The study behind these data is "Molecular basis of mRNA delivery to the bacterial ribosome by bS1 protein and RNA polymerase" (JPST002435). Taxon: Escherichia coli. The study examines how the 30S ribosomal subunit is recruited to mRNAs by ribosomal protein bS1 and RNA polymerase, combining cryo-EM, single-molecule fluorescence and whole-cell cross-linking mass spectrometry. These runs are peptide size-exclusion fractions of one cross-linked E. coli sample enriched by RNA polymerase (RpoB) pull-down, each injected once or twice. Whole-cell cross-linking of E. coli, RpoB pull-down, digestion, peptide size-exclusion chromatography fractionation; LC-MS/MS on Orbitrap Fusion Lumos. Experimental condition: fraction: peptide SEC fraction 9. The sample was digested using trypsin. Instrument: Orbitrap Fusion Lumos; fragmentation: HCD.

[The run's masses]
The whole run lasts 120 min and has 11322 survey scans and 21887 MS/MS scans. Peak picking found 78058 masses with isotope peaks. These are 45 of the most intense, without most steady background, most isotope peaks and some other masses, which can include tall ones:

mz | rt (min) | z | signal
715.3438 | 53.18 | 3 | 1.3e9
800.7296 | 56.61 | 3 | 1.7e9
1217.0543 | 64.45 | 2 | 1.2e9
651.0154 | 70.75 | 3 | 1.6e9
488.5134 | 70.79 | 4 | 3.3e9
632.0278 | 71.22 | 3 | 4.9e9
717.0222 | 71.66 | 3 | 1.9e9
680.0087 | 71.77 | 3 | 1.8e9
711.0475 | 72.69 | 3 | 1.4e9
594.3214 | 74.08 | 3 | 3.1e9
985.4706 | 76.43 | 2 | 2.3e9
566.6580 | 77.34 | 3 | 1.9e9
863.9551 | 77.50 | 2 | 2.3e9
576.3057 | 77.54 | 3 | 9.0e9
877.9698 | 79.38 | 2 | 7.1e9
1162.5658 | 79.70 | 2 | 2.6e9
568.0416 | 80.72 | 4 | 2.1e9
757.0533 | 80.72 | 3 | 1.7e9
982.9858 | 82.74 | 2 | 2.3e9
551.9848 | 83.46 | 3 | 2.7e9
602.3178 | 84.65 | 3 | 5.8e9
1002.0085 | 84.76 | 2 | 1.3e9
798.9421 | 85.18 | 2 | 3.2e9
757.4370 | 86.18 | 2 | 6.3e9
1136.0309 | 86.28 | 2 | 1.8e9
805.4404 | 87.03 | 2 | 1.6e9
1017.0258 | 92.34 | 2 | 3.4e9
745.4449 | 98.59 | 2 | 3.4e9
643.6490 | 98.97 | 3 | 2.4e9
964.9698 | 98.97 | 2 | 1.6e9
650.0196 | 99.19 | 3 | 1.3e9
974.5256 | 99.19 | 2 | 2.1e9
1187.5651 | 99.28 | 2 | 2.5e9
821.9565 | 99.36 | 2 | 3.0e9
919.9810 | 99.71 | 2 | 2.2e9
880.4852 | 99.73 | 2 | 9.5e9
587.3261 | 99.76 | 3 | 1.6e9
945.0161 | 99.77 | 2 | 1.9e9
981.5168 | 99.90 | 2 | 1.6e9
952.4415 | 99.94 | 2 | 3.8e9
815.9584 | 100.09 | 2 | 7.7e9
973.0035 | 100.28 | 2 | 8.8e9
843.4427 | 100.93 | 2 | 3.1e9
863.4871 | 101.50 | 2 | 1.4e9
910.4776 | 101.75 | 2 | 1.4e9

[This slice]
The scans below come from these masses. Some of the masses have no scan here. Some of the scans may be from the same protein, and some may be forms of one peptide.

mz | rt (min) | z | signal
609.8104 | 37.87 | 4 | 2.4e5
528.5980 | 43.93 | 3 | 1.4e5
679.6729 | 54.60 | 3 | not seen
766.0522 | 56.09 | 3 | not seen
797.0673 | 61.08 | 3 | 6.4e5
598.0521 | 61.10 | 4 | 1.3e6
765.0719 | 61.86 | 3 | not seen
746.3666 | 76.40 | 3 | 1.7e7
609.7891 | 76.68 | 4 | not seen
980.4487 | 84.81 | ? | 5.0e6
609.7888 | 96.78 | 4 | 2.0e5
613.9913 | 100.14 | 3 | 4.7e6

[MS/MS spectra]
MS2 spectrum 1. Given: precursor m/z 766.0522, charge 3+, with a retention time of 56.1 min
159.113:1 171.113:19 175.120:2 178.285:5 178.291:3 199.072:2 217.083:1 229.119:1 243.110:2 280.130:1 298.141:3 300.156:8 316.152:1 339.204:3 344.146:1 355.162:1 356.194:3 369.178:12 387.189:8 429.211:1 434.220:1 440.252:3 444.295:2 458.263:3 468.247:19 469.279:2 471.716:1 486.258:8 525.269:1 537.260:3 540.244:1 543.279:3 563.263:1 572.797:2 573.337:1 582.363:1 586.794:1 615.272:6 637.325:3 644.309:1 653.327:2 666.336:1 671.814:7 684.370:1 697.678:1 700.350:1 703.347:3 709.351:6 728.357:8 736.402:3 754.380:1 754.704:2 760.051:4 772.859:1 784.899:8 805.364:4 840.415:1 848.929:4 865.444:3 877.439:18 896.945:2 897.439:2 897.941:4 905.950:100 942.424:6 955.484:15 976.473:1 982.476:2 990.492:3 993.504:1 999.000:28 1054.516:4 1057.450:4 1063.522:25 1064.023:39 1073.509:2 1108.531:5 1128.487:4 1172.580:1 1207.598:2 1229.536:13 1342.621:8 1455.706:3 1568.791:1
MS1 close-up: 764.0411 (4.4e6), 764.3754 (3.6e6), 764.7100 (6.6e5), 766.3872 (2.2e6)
Call: AVESVGGQLLITADHGNAEQMR, probability 0.99
Source protein: 2,3-bisphosphoglycerate-independent phosphoglycerate mutase (gpmI, Q8XDE9)
Annotated peaks:
171.11 b2+
175.12 y1+
199.07 int. ES-H2O
217.08 int. ES
229.12 int. VE
243.11 int. GGQ
298.14 int. VES-H2O
300.16 b3+
316.15 int. VES
356.19 int. GGQL
369.18 b4-H2O+
387.19 b4+
434.22 y3+
458.26 a5+
468.25 b5-H2O+
471.72 y8++
486.26 b5+
525.27 b6-H2O+
543.28 b6+
563.26 y4+
615.27 y11++
666.34 y19+++
671.81 y12++
709.35 y20+++
728.36 b8+
760.05 precursor-H2O+++
784.90 y14++
805.36 y7+
840.42 y15-NH3++
848.93 y15++
877.44 y16++
896.95 y17-H2O++
897.44 y17-NH3++
897.94 y17-NH3++ iso1
905.95 y17++
942.42 y8+
955.48 y18++
990.49 y19-NH3++
999.00 y19++
1054.52 y20-H2O++
1057.45 y9+
1063.52 y20++
1064.02 y20++ iso1
1128.49 y10+
1229.54 y11+
1342.62 y12+
1455.71 y13+
1568.79 y14+

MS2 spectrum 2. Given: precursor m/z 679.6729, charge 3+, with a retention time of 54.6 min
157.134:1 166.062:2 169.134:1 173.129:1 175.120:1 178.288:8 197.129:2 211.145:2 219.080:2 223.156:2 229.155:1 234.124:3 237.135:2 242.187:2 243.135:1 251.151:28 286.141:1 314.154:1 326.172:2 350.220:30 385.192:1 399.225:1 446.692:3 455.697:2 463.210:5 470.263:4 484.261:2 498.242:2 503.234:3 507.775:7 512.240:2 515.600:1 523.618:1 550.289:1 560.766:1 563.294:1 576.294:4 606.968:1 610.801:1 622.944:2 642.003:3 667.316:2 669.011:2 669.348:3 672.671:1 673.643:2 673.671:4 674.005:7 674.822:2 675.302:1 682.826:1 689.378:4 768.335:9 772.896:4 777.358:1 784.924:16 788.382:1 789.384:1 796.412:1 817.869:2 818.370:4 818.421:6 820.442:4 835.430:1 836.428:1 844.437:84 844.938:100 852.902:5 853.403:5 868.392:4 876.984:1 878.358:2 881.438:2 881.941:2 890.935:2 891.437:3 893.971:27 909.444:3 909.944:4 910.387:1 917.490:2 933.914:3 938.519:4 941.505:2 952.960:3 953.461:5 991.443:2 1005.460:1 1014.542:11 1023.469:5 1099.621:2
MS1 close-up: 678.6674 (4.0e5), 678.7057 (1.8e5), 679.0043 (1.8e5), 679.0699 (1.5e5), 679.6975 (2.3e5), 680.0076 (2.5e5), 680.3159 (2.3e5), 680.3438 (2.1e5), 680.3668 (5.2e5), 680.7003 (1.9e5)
Call: E(+14.02)LC(+57.02)QNHNIPVELIQC(+57.02)R, probability 0.35
Source protein: PTS system galactitol-specific EIIB component (gatB, P37188), if the peptide is right
Annotated peaks:
175.12 y1+
229.16 a2+
446.69 b7-H2O++
455.70 b7++
463.21 y3+
503.23 b8-H2O++
507.78 y8++
512.24 b8++
560.77 b9++
576.29 y4+
673.67 precursor-H2O+++
674.01 precursor-NH3+++
674.82 b11++
689.38 y5+
818.42 y6+
890.94 y14++
891.44 y14++ iso1
910.39 b7+
917.49 y7+
1005.46 b8-H2O+
1014.54 y8+
1023.47 b8+

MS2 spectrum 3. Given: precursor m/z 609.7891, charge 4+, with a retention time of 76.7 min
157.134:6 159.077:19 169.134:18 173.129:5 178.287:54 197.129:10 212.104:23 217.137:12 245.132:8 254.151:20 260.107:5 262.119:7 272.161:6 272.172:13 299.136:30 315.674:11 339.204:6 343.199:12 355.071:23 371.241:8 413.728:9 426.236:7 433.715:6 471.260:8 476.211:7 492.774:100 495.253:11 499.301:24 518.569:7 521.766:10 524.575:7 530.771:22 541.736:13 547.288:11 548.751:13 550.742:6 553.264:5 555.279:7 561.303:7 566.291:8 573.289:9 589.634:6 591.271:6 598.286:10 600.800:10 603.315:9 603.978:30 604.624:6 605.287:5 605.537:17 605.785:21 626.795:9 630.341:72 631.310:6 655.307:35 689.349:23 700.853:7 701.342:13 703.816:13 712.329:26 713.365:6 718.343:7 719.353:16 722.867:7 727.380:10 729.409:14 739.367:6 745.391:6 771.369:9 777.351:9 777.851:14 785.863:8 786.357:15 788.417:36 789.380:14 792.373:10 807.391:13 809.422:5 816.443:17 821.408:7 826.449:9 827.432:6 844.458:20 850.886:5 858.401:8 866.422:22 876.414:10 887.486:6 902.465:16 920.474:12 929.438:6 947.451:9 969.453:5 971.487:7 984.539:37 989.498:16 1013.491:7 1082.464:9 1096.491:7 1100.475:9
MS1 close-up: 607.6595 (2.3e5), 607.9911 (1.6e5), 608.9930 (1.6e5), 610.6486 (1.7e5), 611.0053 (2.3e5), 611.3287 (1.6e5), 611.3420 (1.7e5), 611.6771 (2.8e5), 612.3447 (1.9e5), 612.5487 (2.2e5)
Call: YAHVTFFFNGGVEESFKGEDR, probability 0.90
Source protein: 2,3-bisphosphoglycerate-independent phosphoglycerate mutase (gpmI, Q8XDE9)
Annotated peaks:
433.72 b7++
476.21 y4+
548.75 y9++
598.29 y10++
605.29 precursor-H2O++++
605.54 precursor-NH3++++
605.79 precursor-NH3++++ iso1
626.80 y11++
655.31 y12++
701.34 b6-H2O+
703.82 y13-NH3++
712.33 y13++
719.35 b6+
777.35 y14-NH3++
777.85 y14-NH3++ iso1
785.86 y14++
850.89 y15-NH3++
866.42 b7+
1013.49 b8+
1096.49 y9+
Likely co-fragmented peptide: LMTEFNYNSVMQVPR/3 at m/z 610.30, with b2+ 245.13, y2+ 272.17, y3+ 371.24, y4+ 499.30, y5+ 630.34, y6+ 729.41, y7+ 816.44, b9+ 1100.48

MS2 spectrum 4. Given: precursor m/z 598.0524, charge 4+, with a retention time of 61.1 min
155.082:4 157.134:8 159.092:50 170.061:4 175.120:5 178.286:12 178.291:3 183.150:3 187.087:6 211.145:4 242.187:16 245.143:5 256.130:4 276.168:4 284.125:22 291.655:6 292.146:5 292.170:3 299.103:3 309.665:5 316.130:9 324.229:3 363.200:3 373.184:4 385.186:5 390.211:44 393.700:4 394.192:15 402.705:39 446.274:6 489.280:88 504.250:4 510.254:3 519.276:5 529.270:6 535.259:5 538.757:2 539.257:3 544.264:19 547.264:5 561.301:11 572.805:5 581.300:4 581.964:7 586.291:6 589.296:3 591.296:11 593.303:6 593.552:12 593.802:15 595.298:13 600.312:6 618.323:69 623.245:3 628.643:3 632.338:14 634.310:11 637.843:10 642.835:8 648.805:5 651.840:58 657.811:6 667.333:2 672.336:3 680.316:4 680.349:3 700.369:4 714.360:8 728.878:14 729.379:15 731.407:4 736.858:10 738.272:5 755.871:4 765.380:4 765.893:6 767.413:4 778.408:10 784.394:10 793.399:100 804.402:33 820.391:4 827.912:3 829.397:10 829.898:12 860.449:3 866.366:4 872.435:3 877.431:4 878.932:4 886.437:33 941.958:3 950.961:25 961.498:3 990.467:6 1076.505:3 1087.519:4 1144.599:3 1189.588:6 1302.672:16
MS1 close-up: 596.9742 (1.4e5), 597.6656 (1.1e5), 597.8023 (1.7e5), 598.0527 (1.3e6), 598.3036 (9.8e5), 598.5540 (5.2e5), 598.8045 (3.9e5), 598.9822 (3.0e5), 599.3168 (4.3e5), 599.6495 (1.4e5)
Call: ASPHDDDKPILLPGEWEVNTR, probability 0.99
Source protein: Hydroxycarboxylate dehydrogenase B (hcxB, P58409)
Annotated peaks:
155.08 int. PG
159.09 Imm-W
175.12 y1+
183.15 int. PI-CO
211.15 int. PI
245.14 y4++
256.13 b3+
276.17 y2+
284.13 int. PGE
309.67 y5++
316.13 int. EW
324.23 int. PIL
373.18 y3-NH3+
390.21 y3+
393.70 y6-H2O++
394.19 y6-NH3++
402.71 y6++
489.28 y4+
529.27 b15+++
535.26 y9-H2O++
538.76 b10++
539.26 b10++ iso1
544.26 y9++
586.29 b11-H2O++
591.30 b16+++
593.55 precursor-H2O++++
593.80 precursor-NH3++++
595.30 b11++
600.31 y5-H2O+
618.32 y5+
623.25 b6+
634.31 b17+++
642.84 b12-H2O++
651.84 b12++
667.33 b18+++
700.37 b13++
728.88 b14++
729.38 b14++ iso1
738.27 b7+
784.39 b15-H2O++
793.40 b15++
804.40 y6+
866.37 b8+
877.43 b16-H2O++
886.44 b16++
941.96 b17-H2O++
950.96 b17++
990.47 y8+
1076.51 b10+
1087.52 y9+
1189.59 b11+
1302.67 b12+

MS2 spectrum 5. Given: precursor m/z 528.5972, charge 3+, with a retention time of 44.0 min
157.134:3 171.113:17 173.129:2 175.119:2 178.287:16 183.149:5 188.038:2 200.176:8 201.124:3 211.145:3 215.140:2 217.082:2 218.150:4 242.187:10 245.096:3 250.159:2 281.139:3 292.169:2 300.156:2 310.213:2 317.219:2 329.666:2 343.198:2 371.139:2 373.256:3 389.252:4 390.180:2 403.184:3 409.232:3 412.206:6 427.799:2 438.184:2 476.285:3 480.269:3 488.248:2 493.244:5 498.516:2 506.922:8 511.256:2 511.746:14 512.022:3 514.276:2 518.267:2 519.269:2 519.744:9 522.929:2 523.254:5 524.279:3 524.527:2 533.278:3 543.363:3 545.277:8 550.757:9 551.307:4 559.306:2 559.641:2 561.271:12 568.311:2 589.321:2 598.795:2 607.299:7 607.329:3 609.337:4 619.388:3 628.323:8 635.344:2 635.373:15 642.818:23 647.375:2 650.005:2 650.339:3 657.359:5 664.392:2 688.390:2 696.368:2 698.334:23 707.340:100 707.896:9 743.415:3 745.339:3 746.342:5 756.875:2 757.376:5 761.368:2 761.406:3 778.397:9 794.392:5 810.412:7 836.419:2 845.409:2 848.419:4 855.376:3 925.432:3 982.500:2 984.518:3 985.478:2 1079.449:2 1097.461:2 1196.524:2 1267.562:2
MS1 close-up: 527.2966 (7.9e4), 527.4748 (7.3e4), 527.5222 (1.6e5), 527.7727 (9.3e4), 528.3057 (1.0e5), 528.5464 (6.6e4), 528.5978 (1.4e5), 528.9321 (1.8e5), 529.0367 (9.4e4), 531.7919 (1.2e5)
Call: AVEALDHC(+57.02)VE(+14.02)EVAK, probability 0.45; or AVEALDHC(+57.02)VEE(+14.02)VAK, probability 0.45
Source protein: 2,3-bisphosphoglycerate-independent phosphoglycerate mutase (gpmI, Q8XDE9)
Annotated peaks under the best match:
171.11 b2+
201.12 y2-NH3+
218.15 y2+
300.16 b3+
317.22 y3+
493.24 y8++
550.76 y9++
589.32 y5+
607.30 y10++
642.82 y11++
688.39 y6+
698.33 y12-H2O++
707.34 y12++
756.88 y13++
848.42 y7+
985.48 y8+
1267.56 b11+

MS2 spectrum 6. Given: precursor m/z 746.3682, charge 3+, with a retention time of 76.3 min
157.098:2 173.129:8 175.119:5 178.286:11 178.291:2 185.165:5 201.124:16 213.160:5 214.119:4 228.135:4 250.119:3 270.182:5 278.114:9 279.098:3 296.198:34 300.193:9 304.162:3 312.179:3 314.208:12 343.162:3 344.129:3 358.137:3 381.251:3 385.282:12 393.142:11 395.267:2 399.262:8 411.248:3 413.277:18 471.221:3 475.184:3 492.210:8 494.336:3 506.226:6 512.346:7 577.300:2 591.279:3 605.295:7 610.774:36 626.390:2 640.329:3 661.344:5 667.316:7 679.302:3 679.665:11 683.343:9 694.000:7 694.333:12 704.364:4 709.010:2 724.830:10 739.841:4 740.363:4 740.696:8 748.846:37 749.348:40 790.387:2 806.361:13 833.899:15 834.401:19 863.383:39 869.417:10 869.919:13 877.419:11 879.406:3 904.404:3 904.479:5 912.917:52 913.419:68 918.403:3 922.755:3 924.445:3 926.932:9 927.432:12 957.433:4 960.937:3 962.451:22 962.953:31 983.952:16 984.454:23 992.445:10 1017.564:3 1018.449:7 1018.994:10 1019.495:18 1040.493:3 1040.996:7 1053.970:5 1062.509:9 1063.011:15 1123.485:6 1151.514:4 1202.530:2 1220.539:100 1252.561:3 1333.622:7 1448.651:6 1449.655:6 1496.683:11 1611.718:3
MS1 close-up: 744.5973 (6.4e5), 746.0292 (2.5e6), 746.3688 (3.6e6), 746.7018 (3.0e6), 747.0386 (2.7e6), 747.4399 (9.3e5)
Call: ISLVVNYDIPMDSESYVHR, probability 0.99
Source protein: ATP-dependent RNA helicase DeaD (deaD, Q8XA87)
Annotated peaks:
173.13 a2+
175.12 y1+
185.17 int. LV-CO
201.12 b2+
213.16 int. LV
214.12 int. VN
250.12 int. NY-CO
278.11 int. NY
279.10 int. YD
296.20 b3-H2O+
300.19 int. SLV
312.18 y2+
314.21 b3+
344.13 int. PMD
385.28 a4+
393.14 int. NYD
395.27 b4-H2O+
399.26 int. SLVV
411.25 y3+
413.28 b4+
492.21 int. VNYD
494.34 b5-H2O+
506.23 int. NYDI
512.35 b5+
610.77 y10++
626.39 b6+
661.34 y5+
667.32 y11++
679.67 y17+++
724.83 y12++
740.36 precursor-H2O+++
740.70 precursor-NH3+++
790.39 y6+
806.36 y13++
863.38 y14++
877.42 y7+
904.40 y15-NH3++
904.48 b8+
912.92 y15++
913.42 y15++ iso1
962.45 y16++
962.95 y16++ iso1
992.45 y8+
1017.56 b9+
1018.99 y17++
1019.50 y17++ iso1
1062.51 y18++
1063.01 y18++ iso1
1123.49 y9+
1202.53 y10-H2O+
1220.54 y10+
1333.62 y11+
1448.65 y12+
1449.66 y12+ iso1
1611.72 y13+
Likely co-fragmented peptide: GVINDAGIPFTGHTEFFEER/3 at m/z 746.03, with b2+ 157.10, b3+ 270.18, y2+ 304.16, y7+ 957.43, y9+ 1151.51, y10+ 1252.56, y12+ 1496.68

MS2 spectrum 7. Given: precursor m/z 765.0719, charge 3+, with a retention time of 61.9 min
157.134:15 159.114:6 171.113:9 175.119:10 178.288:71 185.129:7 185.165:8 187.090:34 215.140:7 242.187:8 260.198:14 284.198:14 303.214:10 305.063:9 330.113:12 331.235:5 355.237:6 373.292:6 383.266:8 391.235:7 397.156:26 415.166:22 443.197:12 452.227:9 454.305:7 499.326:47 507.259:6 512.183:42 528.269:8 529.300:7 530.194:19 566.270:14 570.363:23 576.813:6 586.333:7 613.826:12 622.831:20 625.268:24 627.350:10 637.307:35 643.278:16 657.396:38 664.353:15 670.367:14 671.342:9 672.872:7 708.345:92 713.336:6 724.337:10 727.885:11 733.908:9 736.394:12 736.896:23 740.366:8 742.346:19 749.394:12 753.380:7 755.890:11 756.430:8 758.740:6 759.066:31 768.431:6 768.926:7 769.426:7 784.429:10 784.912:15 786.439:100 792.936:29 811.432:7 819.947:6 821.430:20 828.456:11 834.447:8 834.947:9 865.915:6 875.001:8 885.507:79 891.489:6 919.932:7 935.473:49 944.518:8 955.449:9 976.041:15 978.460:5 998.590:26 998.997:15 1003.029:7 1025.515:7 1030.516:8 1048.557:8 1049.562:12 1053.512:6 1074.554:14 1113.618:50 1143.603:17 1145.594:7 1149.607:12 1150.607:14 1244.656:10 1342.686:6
Call: KSEALTAGNTGLTLNIAANYGGR with an M+1 precursor, probability 0.99
Source protein: Ditrans,polycis-undecaprenyl-diphosphate synthase ((2E,6E)-farnesyl-diphosphate specific) (uppS, P60474)
Annotated peaks:
175.12 y1+
452.23 y4+
529.30 b5+
566.27 y5+
613.83 b13-H2O++
622.83 b13++
637.31 y6+
670.37 b14-H2O++
708.35 y7+
727.89 b15-NH3++
736.39 b15++
736.90 b15++ iso1
758.74 precursor-H2O+++
759.07 precursor-NH3+++
784.43 b16-NH3++
792.94 b16++
819.95 b17-NH3++
821.43 y8+
828.46 b17++
935.47 y9+
1030.52 b11+
1048.56 y10+
1049.56 y10+ iso1
1143.60 b12+
1149.61 y11+
1150.61 y11+ iso1
1244.66 b13+

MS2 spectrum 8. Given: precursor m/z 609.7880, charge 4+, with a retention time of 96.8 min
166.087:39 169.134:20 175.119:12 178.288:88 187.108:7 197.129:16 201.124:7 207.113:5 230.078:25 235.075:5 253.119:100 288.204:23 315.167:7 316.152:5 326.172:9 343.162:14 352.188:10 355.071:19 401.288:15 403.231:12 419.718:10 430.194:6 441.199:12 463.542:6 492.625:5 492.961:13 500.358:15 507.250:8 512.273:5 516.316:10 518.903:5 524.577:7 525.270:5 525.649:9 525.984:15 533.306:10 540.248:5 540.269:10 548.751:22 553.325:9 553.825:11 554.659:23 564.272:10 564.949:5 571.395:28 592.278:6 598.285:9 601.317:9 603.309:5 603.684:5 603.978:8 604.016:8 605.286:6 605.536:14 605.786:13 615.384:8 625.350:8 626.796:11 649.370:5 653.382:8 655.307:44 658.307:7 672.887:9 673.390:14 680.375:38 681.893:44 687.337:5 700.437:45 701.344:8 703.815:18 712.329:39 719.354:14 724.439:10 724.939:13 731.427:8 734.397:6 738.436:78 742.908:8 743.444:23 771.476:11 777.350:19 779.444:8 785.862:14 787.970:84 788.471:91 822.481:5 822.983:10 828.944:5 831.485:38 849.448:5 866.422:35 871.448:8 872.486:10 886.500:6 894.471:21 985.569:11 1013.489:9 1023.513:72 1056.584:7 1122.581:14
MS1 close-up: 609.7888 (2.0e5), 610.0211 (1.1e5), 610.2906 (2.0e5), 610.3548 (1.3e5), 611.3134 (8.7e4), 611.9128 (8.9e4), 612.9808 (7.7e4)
Same precursor as scan 3, but 20 min later. The peaks in common include that scan's b7+, b8+, y9++, y10++, y11++, y12++, y13++ and y14++.
Call: YAHVTFFFNGGVEESFKGEDR, probability 0.90
Source protein: 2,3-bisphosphoglycerate-independent phosphoglycerate mutase (gpmI, Q8XDE9)
Annotated peaks:
175.12 y1+
207.11 a2+
507.25 b8++
548.75 y9++
564.27 b9++
598.29 y10++
605.29 precursor-H2O++++
605.54 precursor-NH3++++
605.79 precursor-NH3++++ iso1
626.80 y11++
655.31 y12++
701.34 b6-H2O+
703.82 y13-NH3++
712.33 y13++
719.35 b6+
777.35 y14-NH3++
785.86 y14++
866.42 b7+
1013.49 b8+
Likely co-fragmented peptide: DNISLDLGNNAEAVILR/3 at m/z 609.66, with b2+ 230.08, y2+ 288.20, b3+ 343.16, y3+ 401.29, b4+ 430.19, y4+ 500.36, y5+ 571.40, b6+ 658.31, y6+ 700.44, y7+ 771.48, y10+ 1056.58

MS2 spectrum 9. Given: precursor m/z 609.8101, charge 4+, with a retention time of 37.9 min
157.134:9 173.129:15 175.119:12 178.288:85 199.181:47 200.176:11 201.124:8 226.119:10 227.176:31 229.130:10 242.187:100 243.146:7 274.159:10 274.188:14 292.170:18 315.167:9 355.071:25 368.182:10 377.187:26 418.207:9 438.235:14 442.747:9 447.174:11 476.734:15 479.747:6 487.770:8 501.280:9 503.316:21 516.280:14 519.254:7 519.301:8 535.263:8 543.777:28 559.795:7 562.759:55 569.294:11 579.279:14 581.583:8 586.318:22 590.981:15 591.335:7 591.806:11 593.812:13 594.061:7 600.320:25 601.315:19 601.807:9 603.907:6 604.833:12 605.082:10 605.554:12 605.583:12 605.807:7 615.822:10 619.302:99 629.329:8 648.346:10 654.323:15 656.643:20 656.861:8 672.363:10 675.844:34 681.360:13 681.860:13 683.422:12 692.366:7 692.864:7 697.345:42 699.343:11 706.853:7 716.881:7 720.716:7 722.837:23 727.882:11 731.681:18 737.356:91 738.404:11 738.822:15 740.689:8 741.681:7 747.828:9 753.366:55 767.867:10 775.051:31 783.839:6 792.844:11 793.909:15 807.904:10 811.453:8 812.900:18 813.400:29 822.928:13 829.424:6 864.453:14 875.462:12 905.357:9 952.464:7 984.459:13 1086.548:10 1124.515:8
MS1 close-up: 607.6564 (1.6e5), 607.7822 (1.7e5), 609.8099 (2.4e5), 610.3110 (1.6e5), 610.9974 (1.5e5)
Call: ILNKPMNM(+15.99)QLLGDAQPHTGGER, probability 0.98
Source protein: ATP-dependent RNA helicase DeaD (deaD, Q8XA87)
Annotated peaks:
175.12 y1+
199.18 a2+
226.12 int. QP
227.18 b2+
243.15 int. NK
368.18 y7-H2O++
377.19 y7++
418.21 y4+
476.73 y9++
479.75 b8++
519.25 y5+
535.26 b9-NH3++
543.78 b9++
562.76 y11++
591.81 b10-NH3++
593.81 precursor-CH4SO++++
594.06 precursor-CH4SO++++ iso1
600.32 b10++
605.55 precursor-NH3++++
605.81 precursor-NH3++++ iso1
619.30 y12++
648.35 b11-NH3++
656.64 y18+++
656.86 b11++
675.84 y13++
699.34 y19+++
737.36 y20+++
753.37 y7+
775.05 y21+++
811.45 b7+
813.40 y15++
952.46 y9+
984.46 y18++
1086.55 b9+
1124.52 y11+

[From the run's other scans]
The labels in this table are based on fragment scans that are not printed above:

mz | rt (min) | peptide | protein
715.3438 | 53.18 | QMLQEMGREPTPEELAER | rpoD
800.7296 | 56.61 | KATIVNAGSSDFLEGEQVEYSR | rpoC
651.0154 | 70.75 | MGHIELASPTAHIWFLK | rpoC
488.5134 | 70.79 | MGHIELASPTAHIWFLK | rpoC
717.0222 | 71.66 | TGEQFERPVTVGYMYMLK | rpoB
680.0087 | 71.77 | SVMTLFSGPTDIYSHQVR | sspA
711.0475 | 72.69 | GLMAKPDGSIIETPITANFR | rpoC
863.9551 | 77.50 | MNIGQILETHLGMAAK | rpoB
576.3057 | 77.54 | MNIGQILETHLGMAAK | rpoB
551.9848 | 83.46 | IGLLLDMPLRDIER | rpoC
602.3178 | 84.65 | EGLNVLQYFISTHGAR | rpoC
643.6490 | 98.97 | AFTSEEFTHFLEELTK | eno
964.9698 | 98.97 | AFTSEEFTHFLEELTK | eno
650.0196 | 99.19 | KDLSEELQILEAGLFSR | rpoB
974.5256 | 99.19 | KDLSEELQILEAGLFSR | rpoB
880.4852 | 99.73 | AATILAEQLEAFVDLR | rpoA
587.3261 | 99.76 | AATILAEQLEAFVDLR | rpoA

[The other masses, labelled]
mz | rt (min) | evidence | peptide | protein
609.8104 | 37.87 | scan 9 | ILNKPMNM(+15.99)QLLGDAQPHTGGER | deaD
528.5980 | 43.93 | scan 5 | AVEALDHC(+57.02)VE(+14.02)EVAK (site uncertain) | gpmI
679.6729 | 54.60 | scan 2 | E(+14.02)LC(+57.02)QNHNIPVELIQC(+57.02)R (only a guess) | gatB, if the peptide is right
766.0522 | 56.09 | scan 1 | AVESVGGQLLITADHGNAEQMR | gpmI
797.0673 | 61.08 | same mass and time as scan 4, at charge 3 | ASPHDDDKPILLPGEWEVNTR | hcxB
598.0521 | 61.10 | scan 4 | ASPHDDDKPILLPGEWEVNTR | hcxB
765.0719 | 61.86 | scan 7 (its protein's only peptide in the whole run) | KSEALTAGNTGLTLNIAANYGGR with an M+1 precursor | uppS (rests on one peptide)
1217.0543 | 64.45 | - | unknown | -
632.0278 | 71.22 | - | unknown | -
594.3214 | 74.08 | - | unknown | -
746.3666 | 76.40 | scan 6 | ISLVVNYDIPMDSESYVHR | deaD
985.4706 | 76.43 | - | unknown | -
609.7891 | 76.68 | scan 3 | YAHVTFFFNGGVEESFKGEDR | gpmI
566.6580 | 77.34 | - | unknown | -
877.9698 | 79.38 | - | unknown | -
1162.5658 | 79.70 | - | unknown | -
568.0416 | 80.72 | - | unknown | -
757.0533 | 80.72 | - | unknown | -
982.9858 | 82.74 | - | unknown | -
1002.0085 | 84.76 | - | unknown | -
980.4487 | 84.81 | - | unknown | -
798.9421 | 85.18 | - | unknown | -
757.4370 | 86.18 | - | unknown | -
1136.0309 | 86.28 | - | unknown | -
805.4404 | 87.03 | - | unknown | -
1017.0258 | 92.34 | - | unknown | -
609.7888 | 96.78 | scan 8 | YAHVTFFFNGGVEESFKGEDR | gpmI
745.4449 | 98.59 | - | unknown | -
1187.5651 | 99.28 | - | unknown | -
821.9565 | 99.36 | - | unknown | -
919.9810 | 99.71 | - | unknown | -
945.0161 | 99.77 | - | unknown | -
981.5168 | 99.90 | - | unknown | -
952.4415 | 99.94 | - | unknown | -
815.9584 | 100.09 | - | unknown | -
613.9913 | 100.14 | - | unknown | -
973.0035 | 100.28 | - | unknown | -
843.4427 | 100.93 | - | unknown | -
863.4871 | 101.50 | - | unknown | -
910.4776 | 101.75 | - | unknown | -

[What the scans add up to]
- Scans 1, 3, 5 and 8: 3 peptides of 2,3-bisphosphoglycerate-independent phosphoglycerate mutase (gpmI, Q8XDE9). These scans cover residues 337-357 and 417-452 of its 514 residues.
- Scans 6 and 9: 2 peptides of ATP-dependent RNA helicase DeaD (deaD, Q8XA87). These scans cover residues 314-332 and 550-571 of its 629 residues.